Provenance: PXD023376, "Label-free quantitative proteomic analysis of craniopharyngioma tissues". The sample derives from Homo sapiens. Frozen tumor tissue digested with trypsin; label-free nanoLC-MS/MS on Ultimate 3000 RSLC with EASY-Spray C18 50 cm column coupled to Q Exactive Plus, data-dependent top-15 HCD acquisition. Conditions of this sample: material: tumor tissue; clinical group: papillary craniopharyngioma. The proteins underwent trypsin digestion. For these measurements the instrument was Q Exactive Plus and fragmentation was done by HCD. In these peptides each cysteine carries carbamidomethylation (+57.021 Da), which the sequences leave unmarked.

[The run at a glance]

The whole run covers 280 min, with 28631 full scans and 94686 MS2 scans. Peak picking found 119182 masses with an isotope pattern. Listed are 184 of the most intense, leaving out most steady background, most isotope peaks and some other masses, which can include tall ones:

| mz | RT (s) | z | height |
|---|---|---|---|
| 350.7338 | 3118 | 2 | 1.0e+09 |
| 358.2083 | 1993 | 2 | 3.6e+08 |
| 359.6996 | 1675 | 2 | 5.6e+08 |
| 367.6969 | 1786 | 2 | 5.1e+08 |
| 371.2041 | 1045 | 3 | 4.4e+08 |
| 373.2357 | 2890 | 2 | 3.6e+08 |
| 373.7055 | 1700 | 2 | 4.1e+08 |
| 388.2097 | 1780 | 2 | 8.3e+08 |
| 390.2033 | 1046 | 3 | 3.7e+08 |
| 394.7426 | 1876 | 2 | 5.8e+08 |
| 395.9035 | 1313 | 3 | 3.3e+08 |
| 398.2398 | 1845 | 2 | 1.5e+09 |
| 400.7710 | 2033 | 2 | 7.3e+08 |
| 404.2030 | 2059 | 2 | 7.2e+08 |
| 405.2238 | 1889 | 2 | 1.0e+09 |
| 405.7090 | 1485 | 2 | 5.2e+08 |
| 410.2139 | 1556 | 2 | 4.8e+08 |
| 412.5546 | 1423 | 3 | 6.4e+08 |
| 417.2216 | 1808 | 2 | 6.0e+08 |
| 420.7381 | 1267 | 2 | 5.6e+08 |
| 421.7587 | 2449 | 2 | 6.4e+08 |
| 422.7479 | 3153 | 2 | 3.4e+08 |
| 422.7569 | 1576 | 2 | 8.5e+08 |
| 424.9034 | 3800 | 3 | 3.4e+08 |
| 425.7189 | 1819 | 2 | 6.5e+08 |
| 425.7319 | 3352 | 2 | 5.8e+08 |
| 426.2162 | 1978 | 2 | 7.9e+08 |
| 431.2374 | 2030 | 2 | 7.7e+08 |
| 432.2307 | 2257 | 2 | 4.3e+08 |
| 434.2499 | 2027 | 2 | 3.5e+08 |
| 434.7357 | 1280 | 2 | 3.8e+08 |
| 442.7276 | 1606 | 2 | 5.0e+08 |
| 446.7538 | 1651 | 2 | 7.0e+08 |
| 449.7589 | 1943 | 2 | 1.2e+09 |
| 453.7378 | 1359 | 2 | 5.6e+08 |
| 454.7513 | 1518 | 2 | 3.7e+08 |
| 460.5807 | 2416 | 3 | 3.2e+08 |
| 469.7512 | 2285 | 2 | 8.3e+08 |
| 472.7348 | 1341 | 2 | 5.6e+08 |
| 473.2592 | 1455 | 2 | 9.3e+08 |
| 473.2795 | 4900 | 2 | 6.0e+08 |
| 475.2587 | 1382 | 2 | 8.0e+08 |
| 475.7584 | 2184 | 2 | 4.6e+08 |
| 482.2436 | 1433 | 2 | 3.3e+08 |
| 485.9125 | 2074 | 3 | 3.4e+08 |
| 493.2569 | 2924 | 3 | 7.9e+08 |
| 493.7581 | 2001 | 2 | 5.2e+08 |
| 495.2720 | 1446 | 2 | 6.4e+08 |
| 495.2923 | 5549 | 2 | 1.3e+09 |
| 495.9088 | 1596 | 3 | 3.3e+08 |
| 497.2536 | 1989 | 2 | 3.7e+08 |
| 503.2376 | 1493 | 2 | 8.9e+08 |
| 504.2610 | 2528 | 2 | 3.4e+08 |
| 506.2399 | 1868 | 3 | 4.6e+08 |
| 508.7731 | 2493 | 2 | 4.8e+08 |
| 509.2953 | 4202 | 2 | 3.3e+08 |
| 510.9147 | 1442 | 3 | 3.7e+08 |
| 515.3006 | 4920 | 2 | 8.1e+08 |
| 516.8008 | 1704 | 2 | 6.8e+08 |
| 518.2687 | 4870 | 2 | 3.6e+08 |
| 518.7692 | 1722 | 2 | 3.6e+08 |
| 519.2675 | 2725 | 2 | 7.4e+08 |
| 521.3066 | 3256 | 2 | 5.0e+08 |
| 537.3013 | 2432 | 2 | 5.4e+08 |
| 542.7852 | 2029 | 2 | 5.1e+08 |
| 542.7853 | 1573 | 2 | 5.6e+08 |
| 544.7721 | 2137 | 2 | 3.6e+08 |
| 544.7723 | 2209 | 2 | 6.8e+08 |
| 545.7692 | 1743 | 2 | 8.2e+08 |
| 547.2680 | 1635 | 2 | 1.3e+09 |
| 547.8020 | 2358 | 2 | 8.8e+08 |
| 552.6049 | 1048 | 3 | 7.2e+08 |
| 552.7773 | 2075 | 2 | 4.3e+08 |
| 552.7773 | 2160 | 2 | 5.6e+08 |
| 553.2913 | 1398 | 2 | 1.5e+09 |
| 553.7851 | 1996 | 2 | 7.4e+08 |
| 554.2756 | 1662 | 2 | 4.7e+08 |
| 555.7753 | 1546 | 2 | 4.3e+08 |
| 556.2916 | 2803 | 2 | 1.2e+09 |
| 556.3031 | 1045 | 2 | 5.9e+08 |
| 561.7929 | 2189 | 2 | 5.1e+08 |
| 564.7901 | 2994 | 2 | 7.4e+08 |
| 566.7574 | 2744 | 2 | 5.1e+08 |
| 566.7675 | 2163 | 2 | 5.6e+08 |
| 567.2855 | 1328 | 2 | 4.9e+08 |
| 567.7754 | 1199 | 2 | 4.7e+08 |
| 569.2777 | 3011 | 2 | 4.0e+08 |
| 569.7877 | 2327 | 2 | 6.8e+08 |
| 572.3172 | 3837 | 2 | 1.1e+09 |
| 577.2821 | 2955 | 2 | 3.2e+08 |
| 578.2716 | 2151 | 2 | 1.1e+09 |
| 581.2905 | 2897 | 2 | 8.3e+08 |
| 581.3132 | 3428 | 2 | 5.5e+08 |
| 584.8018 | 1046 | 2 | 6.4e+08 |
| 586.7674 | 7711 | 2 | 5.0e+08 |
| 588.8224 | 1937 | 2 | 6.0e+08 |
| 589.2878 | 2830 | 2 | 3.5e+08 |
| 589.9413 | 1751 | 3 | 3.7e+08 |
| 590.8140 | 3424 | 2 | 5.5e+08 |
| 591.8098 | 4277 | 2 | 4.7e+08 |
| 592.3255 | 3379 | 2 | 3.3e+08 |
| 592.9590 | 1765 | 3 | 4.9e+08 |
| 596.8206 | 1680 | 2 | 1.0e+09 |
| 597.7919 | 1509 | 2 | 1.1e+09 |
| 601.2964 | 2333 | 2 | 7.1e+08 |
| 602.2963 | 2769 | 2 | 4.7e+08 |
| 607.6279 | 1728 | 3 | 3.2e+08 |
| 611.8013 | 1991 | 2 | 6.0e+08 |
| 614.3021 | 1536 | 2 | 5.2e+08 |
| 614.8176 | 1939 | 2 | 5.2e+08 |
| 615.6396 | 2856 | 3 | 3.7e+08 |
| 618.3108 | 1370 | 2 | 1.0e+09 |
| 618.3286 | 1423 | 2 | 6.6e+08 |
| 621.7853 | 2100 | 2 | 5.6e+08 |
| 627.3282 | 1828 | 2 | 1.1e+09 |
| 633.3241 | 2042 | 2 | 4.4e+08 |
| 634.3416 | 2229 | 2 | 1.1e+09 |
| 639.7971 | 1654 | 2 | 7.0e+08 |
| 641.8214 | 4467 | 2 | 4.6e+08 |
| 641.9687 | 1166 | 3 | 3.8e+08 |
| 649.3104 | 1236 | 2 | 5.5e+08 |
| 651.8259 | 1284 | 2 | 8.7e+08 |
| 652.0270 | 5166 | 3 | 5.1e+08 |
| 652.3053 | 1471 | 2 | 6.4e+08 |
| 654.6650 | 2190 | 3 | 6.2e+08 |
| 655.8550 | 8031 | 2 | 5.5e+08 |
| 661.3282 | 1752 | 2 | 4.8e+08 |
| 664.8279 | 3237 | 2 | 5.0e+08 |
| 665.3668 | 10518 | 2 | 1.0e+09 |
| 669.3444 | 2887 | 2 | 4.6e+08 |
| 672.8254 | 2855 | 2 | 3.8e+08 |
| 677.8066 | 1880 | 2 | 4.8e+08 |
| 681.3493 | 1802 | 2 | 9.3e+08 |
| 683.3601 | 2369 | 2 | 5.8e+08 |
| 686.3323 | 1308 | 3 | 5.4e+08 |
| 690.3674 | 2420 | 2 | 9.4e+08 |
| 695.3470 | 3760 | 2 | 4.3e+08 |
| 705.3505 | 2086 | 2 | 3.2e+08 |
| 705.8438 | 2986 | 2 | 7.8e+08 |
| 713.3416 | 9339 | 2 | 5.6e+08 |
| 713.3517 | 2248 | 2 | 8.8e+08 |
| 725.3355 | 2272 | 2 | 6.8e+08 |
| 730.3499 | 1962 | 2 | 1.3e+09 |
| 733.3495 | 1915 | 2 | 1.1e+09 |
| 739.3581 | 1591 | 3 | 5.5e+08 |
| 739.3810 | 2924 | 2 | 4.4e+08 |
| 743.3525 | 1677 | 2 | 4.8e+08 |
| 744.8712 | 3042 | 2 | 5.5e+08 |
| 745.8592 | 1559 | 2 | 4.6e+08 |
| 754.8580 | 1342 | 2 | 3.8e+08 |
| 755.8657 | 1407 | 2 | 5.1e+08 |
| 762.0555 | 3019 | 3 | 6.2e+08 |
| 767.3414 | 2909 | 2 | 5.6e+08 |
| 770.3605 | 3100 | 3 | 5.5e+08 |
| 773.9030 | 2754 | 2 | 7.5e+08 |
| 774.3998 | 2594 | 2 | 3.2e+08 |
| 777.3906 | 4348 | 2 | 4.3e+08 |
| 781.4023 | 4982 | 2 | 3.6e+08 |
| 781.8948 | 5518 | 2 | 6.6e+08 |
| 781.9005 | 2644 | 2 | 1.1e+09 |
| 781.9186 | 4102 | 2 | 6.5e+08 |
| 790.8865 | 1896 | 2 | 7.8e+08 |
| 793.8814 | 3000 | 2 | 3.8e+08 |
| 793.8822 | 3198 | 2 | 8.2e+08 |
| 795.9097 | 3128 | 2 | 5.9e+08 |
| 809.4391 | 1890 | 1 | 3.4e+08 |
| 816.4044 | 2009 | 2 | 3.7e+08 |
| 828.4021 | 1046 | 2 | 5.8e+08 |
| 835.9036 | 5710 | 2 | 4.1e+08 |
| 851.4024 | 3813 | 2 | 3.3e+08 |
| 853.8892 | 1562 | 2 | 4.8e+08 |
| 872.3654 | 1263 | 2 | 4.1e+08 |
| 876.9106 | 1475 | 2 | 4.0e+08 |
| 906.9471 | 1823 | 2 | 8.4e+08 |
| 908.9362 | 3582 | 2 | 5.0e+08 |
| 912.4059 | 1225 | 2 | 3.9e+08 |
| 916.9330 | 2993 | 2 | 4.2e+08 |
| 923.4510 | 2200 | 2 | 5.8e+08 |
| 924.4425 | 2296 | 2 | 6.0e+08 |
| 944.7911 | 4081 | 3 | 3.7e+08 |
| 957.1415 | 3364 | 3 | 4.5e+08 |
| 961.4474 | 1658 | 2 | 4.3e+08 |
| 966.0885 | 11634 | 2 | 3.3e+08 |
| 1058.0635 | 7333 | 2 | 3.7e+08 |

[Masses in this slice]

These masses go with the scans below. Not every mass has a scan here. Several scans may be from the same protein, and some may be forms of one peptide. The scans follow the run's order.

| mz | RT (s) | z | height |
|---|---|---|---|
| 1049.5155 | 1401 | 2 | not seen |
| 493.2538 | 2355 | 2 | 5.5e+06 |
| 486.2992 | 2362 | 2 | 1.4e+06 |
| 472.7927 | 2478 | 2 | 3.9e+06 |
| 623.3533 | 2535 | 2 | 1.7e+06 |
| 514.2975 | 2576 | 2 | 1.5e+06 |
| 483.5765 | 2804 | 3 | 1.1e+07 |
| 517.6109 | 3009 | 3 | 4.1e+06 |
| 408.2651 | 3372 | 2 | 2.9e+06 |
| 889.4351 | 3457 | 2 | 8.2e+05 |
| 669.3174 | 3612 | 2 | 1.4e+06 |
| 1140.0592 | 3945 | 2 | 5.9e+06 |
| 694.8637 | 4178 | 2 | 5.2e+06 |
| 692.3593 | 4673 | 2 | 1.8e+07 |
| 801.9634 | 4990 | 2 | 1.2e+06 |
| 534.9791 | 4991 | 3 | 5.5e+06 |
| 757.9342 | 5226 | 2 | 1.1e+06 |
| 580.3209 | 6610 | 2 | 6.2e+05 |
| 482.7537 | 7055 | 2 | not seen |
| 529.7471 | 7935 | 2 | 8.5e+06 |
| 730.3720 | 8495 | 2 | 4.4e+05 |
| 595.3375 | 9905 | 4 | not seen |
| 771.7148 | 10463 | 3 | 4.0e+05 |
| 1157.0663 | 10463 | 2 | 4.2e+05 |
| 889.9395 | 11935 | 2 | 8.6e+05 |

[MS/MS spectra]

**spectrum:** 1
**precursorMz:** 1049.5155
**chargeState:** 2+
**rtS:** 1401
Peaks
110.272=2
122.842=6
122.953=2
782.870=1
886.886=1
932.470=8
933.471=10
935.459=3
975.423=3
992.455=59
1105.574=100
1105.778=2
Likeliest peptide: not identified

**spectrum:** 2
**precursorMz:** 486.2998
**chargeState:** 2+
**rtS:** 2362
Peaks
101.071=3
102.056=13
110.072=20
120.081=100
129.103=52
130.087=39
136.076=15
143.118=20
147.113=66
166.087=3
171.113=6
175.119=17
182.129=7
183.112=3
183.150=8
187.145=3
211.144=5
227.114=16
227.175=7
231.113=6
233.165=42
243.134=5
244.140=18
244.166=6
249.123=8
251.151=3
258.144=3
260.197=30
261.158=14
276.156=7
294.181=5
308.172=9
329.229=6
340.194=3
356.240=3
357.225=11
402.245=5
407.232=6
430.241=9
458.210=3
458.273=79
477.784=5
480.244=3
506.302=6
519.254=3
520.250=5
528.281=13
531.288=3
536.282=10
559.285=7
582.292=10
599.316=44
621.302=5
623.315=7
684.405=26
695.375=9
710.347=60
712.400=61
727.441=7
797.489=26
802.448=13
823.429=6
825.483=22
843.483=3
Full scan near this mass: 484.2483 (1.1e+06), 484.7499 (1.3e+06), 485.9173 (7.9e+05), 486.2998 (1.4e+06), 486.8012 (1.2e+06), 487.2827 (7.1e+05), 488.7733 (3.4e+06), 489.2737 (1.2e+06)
Likeliest peptide: RELEALLK
Assignment confidence: 95%
What each peak is: y1 +K at 147.113; y2 +L at 260.197; b4 at 528.281; b5 +A at 599.316; b6 +L at 712.400; b7 +L at 825.483; y1-18 at 129.103; y1-17 at 130.087; b5-17 at 582.292; b6-17 at 695.375; a6 at 684.405; a7 at 797.489; p-17^2 at 477.784; imm E at 102.056

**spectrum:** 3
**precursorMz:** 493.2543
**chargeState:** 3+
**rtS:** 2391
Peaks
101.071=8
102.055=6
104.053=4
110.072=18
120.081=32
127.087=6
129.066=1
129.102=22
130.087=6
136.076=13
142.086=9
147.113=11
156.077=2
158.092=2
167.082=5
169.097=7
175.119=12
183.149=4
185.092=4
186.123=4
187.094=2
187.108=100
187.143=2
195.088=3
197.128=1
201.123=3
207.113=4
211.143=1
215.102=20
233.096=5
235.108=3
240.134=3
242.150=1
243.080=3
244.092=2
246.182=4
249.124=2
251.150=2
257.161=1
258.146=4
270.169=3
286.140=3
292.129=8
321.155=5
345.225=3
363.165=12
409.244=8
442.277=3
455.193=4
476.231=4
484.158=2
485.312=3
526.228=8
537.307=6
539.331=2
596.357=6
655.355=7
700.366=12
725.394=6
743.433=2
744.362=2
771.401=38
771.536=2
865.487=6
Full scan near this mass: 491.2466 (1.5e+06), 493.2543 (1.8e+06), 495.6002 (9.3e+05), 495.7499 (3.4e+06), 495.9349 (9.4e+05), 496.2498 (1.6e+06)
Likeliest peptide: HGCEKPLGFYIR as its M+1 isotope
Assignment confidence: 50%
What each peak is: y1 +R at 175.119; y5 at 655.355; y7 +PL at 865.487; b2 +HG at 195.088; b4 +CE at 484.158; y1-17 at 158.092; imm E at 102.055; imm H at 110.072; imm F at 120.081; imm Y at 136.076

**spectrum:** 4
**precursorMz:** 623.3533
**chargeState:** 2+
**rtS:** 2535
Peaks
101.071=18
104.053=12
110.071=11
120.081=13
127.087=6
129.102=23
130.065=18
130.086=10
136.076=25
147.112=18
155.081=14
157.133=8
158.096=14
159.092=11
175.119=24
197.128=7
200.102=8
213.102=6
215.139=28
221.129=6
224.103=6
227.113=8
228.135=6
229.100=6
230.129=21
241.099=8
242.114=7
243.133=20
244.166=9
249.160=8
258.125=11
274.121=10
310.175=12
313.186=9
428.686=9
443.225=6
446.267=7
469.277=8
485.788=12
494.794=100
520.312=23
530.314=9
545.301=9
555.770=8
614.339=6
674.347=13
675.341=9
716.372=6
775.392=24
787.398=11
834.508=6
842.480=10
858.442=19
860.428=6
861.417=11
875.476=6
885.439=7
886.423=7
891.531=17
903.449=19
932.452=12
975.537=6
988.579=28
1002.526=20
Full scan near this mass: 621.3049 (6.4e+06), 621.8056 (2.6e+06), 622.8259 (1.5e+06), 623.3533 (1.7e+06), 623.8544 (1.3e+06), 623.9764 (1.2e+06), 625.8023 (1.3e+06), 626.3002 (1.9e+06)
Likeliest peptide: WAPGSVKPIYK
Assignment confidence: 99%
What each peak is: y1 +K at 147.112; y2 +Y at 310.175; y4 +PI at 520.312; y7 +SVK at 834.508; y8 +G at 891.531; y8^2 at 446.267; y9 +P at 988.579; y9^2 at 494.794; y10^2 +A at 530.314; b2 +WA at 258.125; y1-18 at 129.102; y1-17 at 130.086; y9-18^2 at 485.788; a2 at 230.129; int. PGS-18 at 224.103; int. PGS at 242.114; int. PGSVK at 469.277; imm Y at 136.076; imm W at 159.092

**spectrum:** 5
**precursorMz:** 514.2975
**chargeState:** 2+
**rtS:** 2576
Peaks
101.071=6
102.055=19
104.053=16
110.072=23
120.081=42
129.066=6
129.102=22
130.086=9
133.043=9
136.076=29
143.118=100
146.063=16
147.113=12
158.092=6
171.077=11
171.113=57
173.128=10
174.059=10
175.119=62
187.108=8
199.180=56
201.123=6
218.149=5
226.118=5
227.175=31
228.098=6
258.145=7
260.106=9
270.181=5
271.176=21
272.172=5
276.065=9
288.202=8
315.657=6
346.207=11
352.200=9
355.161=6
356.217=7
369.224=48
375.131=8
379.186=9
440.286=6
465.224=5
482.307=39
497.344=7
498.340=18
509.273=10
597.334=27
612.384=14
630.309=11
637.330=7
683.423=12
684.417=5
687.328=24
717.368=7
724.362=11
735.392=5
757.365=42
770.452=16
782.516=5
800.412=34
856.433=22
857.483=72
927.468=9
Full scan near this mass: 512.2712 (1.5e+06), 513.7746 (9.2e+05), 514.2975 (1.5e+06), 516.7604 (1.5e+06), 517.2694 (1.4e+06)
Likeliest peptide: AVSSANPLLR
Assignment confidence: 99%
What each peak is: y1 +R at 175.119; y2 +L at 288.202; y4 +PL at 498.340; y5 +N at 612.384; y6 +A at 683.423; y7 +S at 770.452; y8 +S at 857.483; b2 +AV at 171.113; b3 +S at 258.145; y1-17 at 158.092; y2-17 at 271.176; a2 at 143.118

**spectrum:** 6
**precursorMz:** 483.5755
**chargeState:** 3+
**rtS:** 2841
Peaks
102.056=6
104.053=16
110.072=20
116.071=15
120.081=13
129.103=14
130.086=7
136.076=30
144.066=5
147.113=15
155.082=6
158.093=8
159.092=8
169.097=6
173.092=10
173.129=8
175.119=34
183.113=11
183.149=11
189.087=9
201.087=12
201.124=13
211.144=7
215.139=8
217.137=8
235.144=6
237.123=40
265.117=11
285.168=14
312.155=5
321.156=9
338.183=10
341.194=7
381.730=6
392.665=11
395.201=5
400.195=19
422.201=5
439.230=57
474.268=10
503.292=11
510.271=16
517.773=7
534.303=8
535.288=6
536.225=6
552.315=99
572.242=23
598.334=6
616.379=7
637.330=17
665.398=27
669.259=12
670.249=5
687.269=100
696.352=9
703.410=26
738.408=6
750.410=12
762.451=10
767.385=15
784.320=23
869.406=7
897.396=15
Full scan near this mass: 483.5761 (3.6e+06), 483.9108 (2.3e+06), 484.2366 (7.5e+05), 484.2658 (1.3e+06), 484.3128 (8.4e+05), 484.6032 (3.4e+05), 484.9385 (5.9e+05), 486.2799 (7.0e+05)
Likeliest peptide: MPWHDIASAVHGK
Assignment confidence: 80%
What each peak is: y1 +K at 147.113; y3 +HG at 341.194; y6 +SAV at 598.334; y10^2 at 517.773; y1-18 at 129.103; y1-17 at 130.086; imm M at 104.053; imm H at 110.072; imm W at 159.092

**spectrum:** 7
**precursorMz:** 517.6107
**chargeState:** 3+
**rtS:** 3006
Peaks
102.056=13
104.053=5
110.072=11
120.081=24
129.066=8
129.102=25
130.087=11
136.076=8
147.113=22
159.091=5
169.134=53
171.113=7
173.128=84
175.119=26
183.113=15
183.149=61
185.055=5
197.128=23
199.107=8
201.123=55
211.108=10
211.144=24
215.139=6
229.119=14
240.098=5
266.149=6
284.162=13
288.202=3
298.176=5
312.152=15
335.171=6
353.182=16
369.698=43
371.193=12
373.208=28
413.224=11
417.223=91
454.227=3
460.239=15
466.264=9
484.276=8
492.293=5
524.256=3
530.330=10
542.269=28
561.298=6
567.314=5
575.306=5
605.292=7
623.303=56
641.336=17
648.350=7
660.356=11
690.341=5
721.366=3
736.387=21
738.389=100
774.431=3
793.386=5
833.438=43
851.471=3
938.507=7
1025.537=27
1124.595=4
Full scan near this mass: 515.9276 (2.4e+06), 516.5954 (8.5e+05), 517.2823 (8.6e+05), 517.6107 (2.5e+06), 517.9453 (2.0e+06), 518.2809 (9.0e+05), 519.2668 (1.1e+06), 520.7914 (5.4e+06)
Likeliest peptide: EVTPVSSIPVETHR
Assignment confidence: 99%
What each peak is: y1 +R at 175.119; y3 +TH at 413.224; y4 +E at 542.269; y5 +V at 641.336; y6 +P at 738.389; y6^2 at 369.698; y7 +I at 851.471; y8 +S at 938.507; y9 +S at 1025.537; y10 +V at 1124.595; b2 +EV at 229.119; y4-18 at 524.256; y6-17 at 721.366; b2-18 at 211.108; b3-18 at 312.152; a1 at 102.056; a2 at 201.123; int. PVS-18 at 266.149; int. PVS at 284.162; int. PVSS at 371.193; int. PVSSI at 484.276; imm H at 110.072
Likely co-fragmented peptide: SLPIYSPEK, charge 2, m/z 517.28; its peaks: y1 at 147.113; b3 at 298.176; y3 at 373.208; y4 at 460.239; y5 at 623.303; y6 at 736.387; y7 at 833.438

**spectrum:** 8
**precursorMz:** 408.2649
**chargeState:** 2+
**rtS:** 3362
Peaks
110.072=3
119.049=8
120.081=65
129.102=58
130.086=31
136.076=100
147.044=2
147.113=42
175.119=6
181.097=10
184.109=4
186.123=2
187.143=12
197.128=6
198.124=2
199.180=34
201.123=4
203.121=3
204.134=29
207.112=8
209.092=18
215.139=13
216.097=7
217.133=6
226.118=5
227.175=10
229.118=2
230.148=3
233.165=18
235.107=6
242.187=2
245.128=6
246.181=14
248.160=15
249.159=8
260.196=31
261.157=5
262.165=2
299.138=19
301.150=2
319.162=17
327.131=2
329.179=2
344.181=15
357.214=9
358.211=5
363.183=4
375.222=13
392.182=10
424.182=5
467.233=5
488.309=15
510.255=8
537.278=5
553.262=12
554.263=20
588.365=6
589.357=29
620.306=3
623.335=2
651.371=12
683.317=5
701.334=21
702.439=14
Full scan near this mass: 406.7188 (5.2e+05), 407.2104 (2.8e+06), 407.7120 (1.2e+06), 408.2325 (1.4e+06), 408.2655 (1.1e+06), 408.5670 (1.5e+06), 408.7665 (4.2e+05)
Likeliest peptide: ILTIEVK
Assignment confidence: 98%
What each peak is: y1 +K at 147.113; y2 +V at 246.181; y3 +E at 375.222; y4 +I at 488.309; y5 +T at 589.357; y6 +L at 702.439; b2 +IL at 227.175; y1-18 at 129.102; y1-17 at 130.086; y3-18 at 357.214; a2 at 199.180; int. TIE at 344.181

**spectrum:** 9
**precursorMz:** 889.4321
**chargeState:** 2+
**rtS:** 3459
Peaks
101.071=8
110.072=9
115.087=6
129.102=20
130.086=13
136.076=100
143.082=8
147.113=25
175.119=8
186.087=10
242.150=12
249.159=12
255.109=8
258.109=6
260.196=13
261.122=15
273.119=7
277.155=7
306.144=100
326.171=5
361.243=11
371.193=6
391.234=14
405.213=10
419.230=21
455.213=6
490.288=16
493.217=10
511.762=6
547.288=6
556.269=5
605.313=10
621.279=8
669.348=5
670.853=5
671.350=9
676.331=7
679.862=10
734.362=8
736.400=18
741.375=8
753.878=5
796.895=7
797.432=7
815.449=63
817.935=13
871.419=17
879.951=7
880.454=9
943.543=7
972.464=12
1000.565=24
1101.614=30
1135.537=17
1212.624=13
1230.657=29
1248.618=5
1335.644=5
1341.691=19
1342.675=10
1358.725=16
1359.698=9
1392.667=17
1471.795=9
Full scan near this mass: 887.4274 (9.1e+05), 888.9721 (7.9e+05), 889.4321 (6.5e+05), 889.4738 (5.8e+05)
Likeliest peptide: GQSLGSLYTHLQGCTR
Assignment confidence: 99%
What each peak is: y1 +R at 175.119; y4 +GCT at 493.217; y5 +Q at 621.279; y6 +L at 734.362; y7 +H at 871.419; y8 +T at 972.464; y9 +Y at 1135.537; y10 +L at 1248.618; y11 +S at 1335.644; y12 +G at 1392.667; y14^2 +SL at 796.895; b2 +GQ at 186.087; b3 +S at 273.119; b13 at 1342.675; b3-18 at 255.109; imm Q at 101.071; imm H at 110.072; imm Y at 136.076

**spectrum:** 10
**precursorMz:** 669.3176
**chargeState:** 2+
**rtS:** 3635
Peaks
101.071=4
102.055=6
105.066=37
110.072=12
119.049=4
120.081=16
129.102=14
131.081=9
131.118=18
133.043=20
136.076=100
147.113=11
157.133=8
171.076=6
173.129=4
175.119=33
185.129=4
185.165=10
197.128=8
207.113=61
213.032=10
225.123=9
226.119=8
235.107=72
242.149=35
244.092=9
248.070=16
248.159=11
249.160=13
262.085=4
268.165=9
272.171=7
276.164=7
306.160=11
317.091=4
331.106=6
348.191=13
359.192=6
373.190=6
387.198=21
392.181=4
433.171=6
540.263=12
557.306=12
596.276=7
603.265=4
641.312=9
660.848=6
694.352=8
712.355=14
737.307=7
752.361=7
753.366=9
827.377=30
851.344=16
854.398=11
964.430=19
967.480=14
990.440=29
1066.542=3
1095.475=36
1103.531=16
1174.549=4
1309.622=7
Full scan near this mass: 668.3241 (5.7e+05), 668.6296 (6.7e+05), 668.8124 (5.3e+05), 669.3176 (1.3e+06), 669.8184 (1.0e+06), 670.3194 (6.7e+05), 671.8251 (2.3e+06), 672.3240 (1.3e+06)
Likeliest peptide: YALYDATYETK
Assignment confidence: 99%
What each peak is: y1 +K at 147.113; y2 +T at 248.159; y4 +YE at 540.263; y5 +T at 641.312; y6 +A at 712.355; y7 +D at 827.377; y8 +Y at 990.440; y9 +L at 1103.531; y10 +A at 1174.549; b2 +YA at 235.107; b3 +L at 348.191; y1-18 at 129.102; y3-18 at 359.192; a2 at 207.113; int. AL-28 at 157.133; int. AL at 185.129; int. LYD at 392.181; imm E at 102.055; imm Y at 136.076
Likely co-fragmented peptide: SCCTSVNEVICHGIPDR, charge 3, m/z 668.63; its peaks: y1 at 175.119; b2 at 248.070; y3 at 387.198; y5 at 557.306; y7 at 854.398; y8 at 967.480; y9 at 1066.542; y11 at 1309.622

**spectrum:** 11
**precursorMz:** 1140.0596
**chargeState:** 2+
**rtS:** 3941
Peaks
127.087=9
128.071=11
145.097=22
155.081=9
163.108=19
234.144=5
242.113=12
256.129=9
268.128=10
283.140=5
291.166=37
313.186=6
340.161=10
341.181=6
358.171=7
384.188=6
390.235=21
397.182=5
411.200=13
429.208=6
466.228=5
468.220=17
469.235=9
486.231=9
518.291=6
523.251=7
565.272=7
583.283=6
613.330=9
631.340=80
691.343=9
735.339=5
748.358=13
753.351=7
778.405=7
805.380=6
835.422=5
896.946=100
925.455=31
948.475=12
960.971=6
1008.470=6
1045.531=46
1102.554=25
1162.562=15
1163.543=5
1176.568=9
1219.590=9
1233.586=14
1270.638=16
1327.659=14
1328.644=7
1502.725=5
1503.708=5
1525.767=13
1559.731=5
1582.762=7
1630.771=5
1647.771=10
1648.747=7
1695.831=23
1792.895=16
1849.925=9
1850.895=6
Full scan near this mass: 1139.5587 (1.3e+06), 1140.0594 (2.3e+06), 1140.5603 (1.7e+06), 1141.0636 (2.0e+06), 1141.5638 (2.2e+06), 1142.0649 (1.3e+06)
Likeliest peptide: AAAAVGAGHGAGGPGAASSSGGAREGAR as its M+1 isotope
Assignment confidence: 55%
What each peak is: y13 at 1176.568; y14 +G at 1233.586; b13 at 948.475; b14 +P at 1045.531; b15 +G at 1102.554; b20^2 at 753.351; b26-17^2 at 1008.470

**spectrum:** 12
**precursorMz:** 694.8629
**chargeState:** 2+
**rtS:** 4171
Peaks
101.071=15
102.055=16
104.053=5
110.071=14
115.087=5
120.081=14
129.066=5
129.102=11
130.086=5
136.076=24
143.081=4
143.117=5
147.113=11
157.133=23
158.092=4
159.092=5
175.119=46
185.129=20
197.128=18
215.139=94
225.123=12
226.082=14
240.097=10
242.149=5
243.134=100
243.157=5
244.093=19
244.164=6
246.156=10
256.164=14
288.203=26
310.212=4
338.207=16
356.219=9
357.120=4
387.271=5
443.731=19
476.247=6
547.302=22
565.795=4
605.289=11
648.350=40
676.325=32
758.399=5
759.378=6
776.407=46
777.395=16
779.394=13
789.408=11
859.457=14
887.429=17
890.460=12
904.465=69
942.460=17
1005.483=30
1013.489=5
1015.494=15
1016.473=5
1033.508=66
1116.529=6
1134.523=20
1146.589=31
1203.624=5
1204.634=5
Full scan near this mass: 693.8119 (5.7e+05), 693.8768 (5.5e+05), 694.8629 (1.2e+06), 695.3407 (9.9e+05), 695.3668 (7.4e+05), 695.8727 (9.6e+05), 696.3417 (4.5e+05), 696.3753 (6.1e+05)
Likeliest peptide: ELLEQQTCVLR
Assignment confidence: 99%
What each peak is: y1 +R at 175.119; y2 +L at 288.203; y3 +V at 387.271; y4 +C at 547.302; y5 +T at 648.350; y6 +Q at 776.407; y7 +Q at 904.465; y8 +E at 1033.508; y9 +L at 1146.589; b2 +EL at 243.134; b3 +L at 356.219; y1-17 at 158.092; y6-18 at 758.399; y6-17 at 759.378; y7-18^2 at 443.731; y8-18 at 1015.494; y8-17 at 1016.473; b2-18 at 225.123; b3-18 at 338.207; a1 at 102.055; a2 at 215.139; imm Q at 101.071
Likely co-fragmented peptide: AALEDTLAETEAR, charge 2, m/z 695.34; its peaks: b2 at 143.081; y2 at 246.156; b3 at 256.164; y4 at 476.247; y5 at 605.289; y6 at 676.325; y7 at 789.408; y8 at 890.460; y9 at 1005.483; y10 at 1134.523

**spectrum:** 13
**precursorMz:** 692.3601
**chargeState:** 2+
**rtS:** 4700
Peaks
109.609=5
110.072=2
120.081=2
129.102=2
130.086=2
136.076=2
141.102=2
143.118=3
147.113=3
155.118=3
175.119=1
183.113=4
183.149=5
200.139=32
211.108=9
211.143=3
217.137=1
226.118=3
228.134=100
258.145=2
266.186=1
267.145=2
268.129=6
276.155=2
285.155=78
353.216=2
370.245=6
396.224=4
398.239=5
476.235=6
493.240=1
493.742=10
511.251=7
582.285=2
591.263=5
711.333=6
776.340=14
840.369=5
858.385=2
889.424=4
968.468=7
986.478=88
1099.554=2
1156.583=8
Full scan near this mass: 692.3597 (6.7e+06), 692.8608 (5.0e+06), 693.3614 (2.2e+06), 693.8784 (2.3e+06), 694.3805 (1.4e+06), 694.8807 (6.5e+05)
Likeliest peptide: NLGIPLGQDAEEK
Assignment confidence: 99%
What each peak is: y1 +K at 147.113; y2 +E at 276.155; y4 +AE at 476.235; y5 +D at 591.263; y7 +GQ at 776.340; y8 +L at 889.424; y9 +P at 986.478; y9^2 at 493.742; y10 +I at 1099.554; y11 +G at 1156.583; b2 +NL at 228.134; b3 +G at 285.155; b4 +I at 398.239; y1-18 at 129.102; y1-17 at 130.086; y2-18 at 258.145; y9-18 at 968.468; b2-17 at 211.108; b3-18 at 267.145; b3-17 at 268.129; a2 at 200.139; a4 at 370.245; int. IP-28 at 183.149; int. IP at 211.143; int. PLGQ at 396.224; int. PLGQD at 511.251; int. PLGQDA at 582.285

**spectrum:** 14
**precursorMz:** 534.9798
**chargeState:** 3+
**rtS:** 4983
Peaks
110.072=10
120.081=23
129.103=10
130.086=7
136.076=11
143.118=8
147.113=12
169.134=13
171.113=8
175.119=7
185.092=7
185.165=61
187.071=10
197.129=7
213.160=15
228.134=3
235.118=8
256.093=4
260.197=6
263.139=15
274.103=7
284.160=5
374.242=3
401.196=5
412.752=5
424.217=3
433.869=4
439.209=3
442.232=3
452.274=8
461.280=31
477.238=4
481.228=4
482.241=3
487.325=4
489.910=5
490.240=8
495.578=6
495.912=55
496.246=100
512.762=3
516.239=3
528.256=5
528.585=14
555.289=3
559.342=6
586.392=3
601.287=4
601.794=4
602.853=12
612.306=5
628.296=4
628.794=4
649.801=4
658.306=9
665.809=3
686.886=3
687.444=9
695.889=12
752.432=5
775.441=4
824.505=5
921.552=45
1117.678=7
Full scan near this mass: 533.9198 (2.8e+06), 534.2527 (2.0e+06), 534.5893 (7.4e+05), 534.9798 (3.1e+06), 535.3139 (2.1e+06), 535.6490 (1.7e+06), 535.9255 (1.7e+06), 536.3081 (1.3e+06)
Likeliest peptide: VLGESPVPHTVLNLK
Assignment confidence: 99%
What each peak is: y1 +K at 147.113; y2 +L at 260.197; y3 +N at 374.242; y4 +L at 487.325; y5 +V at 586.392; y6 +T at 687.444; y7 +H at 824.505; y7^2 at 412.752; y8 +P at 921.552; y8^2 at 461.280; y10 +PV at 1117.678; y10^2 at 559.342; y11^2 +S at 602.853; y13^2 +GE at 695.889; y14^2 +L at 752.432; b2 +VL at 213.160; y1-18 at 129.103; y1-17 at 130.086; y8-18^2 at 452.274; y13-18^2 at 686.886; a2 at 185.165; int. GES-18 at 256.093; int. GES at 274.103; int. SPV at 284.160; imm H at 110.072

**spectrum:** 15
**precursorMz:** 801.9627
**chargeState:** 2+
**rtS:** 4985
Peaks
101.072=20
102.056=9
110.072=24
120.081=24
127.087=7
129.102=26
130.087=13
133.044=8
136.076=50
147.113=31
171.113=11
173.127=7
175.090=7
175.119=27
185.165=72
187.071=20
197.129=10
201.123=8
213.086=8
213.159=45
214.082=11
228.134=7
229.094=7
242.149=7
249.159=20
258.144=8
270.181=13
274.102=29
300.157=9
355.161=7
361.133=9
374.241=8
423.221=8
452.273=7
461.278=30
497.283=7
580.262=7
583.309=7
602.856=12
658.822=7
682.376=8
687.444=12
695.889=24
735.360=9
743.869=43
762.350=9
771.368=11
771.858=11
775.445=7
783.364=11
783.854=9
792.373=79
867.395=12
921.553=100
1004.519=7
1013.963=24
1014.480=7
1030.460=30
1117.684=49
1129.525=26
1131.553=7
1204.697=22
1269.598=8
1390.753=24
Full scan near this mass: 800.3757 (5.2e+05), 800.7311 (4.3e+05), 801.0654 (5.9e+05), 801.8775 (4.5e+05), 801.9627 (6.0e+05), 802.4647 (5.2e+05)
The same neutral mass as scan 14, at another charge and at about the same time. Shared peaks include scan 14's y1, y3, y6, y8, y8^2, y10, y11^2 and y13^2.
Likeliest peptide: VLGESPVPHTVLNLK
Assignment confidence: 99%
What each peak is: y1 +K at 147.113; y3 +NL at 374.241; y6 +TVL at 687.444; y8 +PH at 921.553; y8^2 at 461.278; y10 +PV at 1117.684; y11 +S at 1204.697; y11^2 at 602.856; y13 +GE at 1390.753; y13^2 at 695.889; b2 +VL at 213.159; b3 +G at 270.181; b6 +ESP at 583.309; b7 +V at 682.376; y1-18 at 129.102; y1-17 at 130.087; y8-18^2 at 452.273; a2 at 185.165; int. LG at 171.113; int. TV-28 at 173.127; int. GE at 187.071; int. PV at 197.129; int. TV at 201.123; int. LN at 228.134; int. GES at 274.102; int. LGE at 300.157; imm E at 102.056; imm H at 110.072

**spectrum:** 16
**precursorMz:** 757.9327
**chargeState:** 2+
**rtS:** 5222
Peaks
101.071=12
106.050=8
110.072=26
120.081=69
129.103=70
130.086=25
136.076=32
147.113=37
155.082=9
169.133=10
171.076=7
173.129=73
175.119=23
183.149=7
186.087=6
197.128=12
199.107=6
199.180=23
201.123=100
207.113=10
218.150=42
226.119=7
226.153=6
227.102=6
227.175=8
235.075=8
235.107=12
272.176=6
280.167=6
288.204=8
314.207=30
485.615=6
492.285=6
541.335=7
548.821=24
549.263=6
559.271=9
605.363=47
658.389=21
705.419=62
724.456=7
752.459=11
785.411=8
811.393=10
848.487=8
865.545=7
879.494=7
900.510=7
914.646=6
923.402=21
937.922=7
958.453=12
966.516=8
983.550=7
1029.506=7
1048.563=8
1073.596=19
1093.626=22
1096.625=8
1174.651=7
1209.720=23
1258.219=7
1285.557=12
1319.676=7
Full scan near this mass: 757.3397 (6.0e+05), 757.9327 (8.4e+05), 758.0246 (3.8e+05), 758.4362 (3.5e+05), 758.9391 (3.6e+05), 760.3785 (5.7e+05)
Likeliest peptide: none found

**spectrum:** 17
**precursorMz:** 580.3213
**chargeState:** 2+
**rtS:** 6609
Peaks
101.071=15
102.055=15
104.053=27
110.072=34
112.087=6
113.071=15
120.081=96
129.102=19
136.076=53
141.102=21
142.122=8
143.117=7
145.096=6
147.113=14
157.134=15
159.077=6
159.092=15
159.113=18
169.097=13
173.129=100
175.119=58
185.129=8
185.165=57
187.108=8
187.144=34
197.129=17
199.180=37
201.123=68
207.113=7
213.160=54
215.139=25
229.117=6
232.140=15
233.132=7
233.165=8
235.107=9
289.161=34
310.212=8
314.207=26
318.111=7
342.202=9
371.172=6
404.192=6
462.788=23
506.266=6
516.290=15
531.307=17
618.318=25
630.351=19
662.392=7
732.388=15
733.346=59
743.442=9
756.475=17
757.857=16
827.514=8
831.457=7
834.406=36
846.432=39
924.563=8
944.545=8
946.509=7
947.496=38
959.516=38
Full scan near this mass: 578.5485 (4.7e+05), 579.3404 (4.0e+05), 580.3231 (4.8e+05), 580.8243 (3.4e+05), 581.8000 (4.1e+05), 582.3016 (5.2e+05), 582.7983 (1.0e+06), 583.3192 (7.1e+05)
Likeliest peptide: SILLDLTDNR
Assignment confidence: 99%
What each peak is: y1 +R at 175.119; y2 +N at 289.161; y3 +D at 404.192; y5 +LT at 618.318; y6 +D at 733.346; y7 +L at 846.432; y8 +L at 959.516; b2 +SI at 201.123; b3 +L at 314.207; a2 at 173.129; int. LLD at 342.202; imm R-17 at 112.087

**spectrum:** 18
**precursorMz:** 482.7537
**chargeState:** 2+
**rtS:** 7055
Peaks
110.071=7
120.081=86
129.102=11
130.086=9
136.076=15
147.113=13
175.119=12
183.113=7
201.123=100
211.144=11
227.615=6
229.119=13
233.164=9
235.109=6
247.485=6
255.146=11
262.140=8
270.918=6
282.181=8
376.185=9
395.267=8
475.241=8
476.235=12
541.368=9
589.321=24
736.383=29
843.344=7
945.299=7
Likeliest peptide: DLFLDVDK
Assignment confidence: 99%
What each peak is: y1 +K at 147.113; y2 +D at 262.140; y4 +DV at 476.235; y5 +L at 589.321; y6 +F at 736.383; b2 +DL at 229.119; b3 +F at 376.185; y1-18 at 129.102; y1-17 at 130.086; a2 at 201.123; imm F at 120.081

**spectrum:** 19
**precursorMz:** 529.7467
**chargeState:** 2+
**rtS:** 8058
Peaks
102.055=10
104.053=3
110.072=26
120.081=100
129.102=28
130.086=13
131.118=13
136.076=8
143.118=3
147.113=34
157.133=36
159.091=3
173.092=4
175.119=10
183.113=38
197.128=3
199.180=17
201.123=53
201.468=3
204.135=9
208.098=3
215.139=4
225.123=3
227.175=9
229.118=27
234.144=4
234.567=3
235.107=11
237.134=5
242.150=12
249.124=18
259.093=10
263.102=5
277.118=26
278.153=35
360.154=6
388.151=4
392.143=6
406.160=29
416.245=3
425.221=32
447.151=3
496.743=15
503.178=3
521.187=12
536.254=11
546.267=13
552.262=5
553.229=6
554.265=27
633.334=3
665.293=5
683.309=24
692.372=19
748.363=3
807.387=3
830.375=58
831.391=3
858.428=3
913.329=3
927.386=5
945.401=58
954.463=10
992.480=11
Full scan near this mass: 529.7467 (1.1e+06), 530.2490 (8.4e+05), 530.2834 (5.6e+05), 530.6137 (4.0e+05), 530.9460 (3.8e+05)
Likeliest peptide: LDFEEFMK
Assignment confidence: 99%
What each peak is: y1 +K at 147.113; y2 +M at 278.153; y3 +F at 425.221; y4 +E at 554.265; y5 +E at 683.309; y6 +F at 830.375; y7 +D at 945.401; b2 +LD at 229.118; y1-18 at 129.102; y1-17 at 130.086; y4-18 at 536.254; y5-18 at 665.293; y7-18 at 927.386; a2 at 201.123; int. DF-28 at 235.107; int. FE-28 at 249.124; int. EE at 259.093; int. DF at 263.102; int. FE at 277.118; int. FEE-18 at 388.151; int. DFE at 392.143; int. FEE at 406.160; int. DFEE at 521.187; int. FEEF at 553.229; imm E at 102.055; imm M at 104.053; imm F at 120.081

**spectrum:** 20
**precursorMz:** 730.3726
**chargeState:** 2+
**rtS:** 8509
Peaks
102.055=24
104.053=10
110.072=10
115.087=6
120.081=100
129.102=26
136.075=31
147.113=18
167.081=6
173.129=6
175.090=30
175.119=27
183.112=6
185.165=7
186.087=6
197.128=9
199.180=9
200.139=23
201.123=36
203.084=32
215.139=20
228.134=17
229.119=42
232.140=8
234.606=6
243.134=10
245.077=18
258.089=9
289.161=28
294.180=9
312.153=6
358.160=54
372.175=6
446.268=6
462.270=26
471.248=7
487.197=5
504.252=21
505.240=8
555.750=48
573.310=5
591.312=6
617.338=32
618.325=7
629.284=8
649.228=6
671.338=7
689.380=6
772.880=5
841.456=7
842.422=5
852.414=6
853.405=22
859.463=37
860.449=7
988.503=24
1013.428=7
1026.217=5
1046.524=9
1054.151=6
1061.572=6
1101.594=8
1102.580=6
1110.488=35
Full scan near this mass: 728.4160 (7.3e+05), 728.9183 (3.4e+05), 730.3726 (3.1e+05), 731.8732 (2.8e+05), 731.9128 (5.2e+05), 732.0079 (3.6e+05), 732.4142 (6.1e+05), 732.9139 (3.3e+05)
Likeliest peptide: unidentified

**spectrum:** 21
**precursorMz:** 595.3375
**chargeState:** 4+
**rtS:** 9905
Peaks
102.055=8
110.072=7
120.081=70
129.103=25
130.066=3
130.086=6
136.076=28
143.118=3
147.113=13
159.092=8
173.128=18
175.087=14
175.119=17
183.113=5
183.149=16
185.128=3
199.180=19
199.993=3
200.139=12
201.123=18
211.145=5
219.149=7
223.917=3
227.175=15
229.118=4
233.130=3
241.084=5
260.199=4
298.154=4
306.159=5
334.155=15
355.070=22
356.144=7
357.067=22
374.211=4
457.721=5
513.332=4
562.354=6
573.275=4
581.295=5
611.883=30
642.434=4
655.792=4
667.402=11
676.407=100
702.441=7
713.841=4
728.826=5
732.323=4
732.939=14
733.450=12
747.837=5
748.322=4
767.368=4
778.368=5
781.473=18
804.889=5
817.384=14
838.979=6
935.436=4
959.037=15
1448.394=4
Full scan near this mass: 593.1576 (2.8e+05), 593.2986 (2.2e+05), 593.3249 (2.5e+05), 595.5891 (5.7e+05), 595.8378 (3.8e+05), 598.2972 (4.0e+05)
Likeliest peptide: FWKPEEPIEVIRPDIAALVR
Assignment confidence: 90%
What each peak is: y1 +R at 175.119; y6 at 642.434; y10^2 at 562.354; y11^2 +V at 611.883; y12^2 +E at 676.407; y13^2 +I at 732.939; y14^2 +P at 781.473; y17^2 +PEE at 959.037; b2 +FW at 334.155; b6 at 817.384; b7^2 +P at 457.721; y12-18^2 at 667.402; a2 at 306.159; int. PI-28 at 183.149; int. IA at 185.128; int. EV-28 at 201.123; int. PI at 211.145; int. EV at 229.118; int. PEE at 356.144; imm E at 102.055; imm F at 120.081; imm W at 159.092

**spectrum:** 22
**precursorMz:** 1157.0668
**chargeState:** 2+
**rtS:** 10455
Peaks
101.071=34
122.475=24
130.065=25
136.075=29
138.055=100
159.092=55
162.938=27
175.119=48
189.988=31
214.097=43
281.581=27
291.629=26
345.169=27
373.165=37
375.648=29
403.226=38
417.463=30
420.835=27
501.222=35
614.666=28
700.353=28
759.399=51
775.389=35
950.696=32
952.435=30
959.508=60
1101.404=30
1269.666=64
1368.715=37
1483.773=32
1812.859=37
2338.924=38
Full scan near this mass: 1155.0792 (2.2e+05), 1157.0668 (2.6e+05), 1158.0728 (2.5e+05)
Likeliest peptide: WWQSQNDVNPVSLQLDLDR
Assignment confidence: 90%
What each peak is: y1 +R at 175.119; y3 +LD at 403.226; y6 +QLD at 759.399; y8 +SL at 959.508; y11 +NPV at 1269.666; y13 +DV at 1483.773; b2 +WW at 373.165; b3 +Q at 501.222; a2 at 345.169; imm Q at 101.071; imm W at 159.092

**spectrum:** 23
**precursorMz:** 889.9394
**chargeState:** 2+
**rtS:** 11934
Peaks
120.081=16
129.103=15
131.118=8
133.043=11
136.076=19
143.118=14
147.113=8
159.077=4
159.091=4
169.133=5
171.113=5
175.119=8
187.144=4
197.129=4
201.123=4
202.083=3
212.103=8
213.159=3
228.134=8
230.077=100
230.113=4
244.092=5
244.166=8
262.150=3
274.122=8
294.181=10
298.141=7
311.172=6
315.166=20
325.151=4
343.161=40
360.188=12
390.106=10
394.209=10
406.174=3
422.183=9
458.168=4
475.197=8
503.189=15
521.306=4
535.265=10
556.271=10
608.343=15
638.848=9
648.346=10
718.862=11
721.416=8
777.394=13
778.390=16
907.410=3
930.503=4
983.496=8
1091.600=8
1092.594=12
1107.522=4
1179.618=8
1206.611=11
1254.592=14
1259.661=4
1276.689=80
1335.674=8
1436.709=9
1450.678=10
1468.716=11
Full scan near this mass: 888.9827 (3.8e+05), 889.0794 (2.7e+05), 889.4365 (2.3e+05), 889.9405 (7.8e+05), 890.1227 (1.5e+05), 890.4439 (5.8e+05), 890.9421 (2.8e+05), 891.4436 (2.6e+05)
Likeliest peptide: NN[+0.9840]LCPSGSNIISNLFK
Assignment confidence: 65%
Competing matches: N[+0.9840]NLCPSGSNIISNLFK - 35%
The fragments leave the site open.
What each peak is, taking the likeliest candidate: y1 +K at 147.113; y2 +F at 294.181; y4 +NL at 521.306; y5 +S at 608.343; y6 +I at 721.416; y10 at 1092.594; y11 +S at 1179.618; y12 +P at 1276.689; y12^2 at 638.848; y13 +C at 1436.709; y13^2 at 718.862; b2 +NN[+0.9840] at 230.077; b3 +L at 343.161; b4 +C at 503.189; y1-18 at 129.103; y12-17 at 1259.661; b3-18 at 325.151; a2 at 202.083; a3 at 315.166; a4 at 475.197; int. IS at 201.123; int. NI at 228.134; int. LC at 274.122; int. PSGSNI at 556.271; imm F at 120.081; imm C(cam) at 133.043

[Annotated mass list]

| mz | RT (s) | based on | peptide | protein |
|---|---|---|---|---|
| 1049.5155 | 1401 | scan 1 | no label | - |
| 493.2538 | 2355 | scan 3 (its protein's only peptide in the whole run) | HGCEKPLGFYIR as its M+1 isotope (uncertain) | PARD6G, if the peptide is right (rests on one peptide) |
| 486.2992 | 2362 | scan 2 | RELEALLK | DHODH |
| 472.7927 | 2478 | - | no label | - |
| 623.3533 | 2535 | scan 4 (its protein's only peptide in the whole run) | WAPGSVKPIYK | MRPS18A (rests on one peptide) |
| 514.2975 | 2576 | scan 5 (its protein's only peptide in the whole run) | AVSSANPLLR | PARD6G (rests on one peptide) |
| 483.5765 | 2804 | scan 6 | MPWHDIASAVHGK (uncertain) | PLD1, if the peptide is right |
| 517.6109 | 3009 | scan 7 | EVTPVSSIPVETHR | ATP13A1 |
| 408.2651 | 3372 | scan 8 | ILTIEVK | DNAJB1 |
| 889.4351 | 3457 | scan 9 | GQSLGSLYTHLQGCTR | EVPL |
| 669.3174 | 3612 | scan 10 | YALYDATYETK | CFL1 (or a close relative) |
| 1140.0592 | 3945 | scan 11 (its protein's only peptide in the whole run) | AAAAVGAGHGAGGPGAASSSGGAREGAR as its M+1 isotope (uncertain) | SLC35E1, if the peptide is right (rests on one peptide) |
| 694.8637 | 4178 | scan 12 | ELLEQQTCVLR | EVPL |
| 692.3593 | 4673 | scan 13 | NLGIPLGQDAEEK | SLC25A24 |
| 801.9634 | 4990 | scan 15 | VLGESPVPHTVLNLK | a variant or close relative of AGRN |
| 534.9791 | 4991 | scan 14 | VLGESPVPHTVLNLK | a variant or close relative of AGRN |
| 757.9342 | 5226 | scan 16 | no label | - |
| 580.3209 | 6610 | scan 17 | SILLDLTDNR | CD109 |
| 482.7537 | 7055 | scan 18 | DLFLDVDK | EVPL (or a close relative) |
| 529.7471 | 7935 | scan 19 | LDFEEFMK | SLC25A24 |
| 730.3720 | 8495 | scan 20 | no label | - |
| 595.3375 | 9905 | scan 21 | FWKPEEPIEVIRPDIAALVR | GPX8 |
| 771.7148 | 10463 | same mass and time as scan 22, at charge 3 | WWQSQNDVNPVSLQLDLDR | LAMB3 |
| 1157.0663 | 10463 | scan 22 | WWQSQNDVNPVSLQLDLDR | LAMB3 |
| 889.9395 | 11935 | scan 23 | NN[+0.9840]LCPSGSNIISNLFK (site uncertain) | CD81 |

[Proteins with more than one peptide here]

- Scans 9, 12 and 18: 3 peptides of Envoplakin (EVPL, Q92817). These scans cover residues 96-103, 222-237 and 681-691 of its 2033 residues. 1 of the peptides could also come from a close relative.
- Scans 13 and 19: 2 peptides of Mitochondrial adenyl nucleotide antiporter SLC25A24 (SLC25A24, Q6NUK1). These scans cover residues 50-62 and 75-82 of its 477 residues.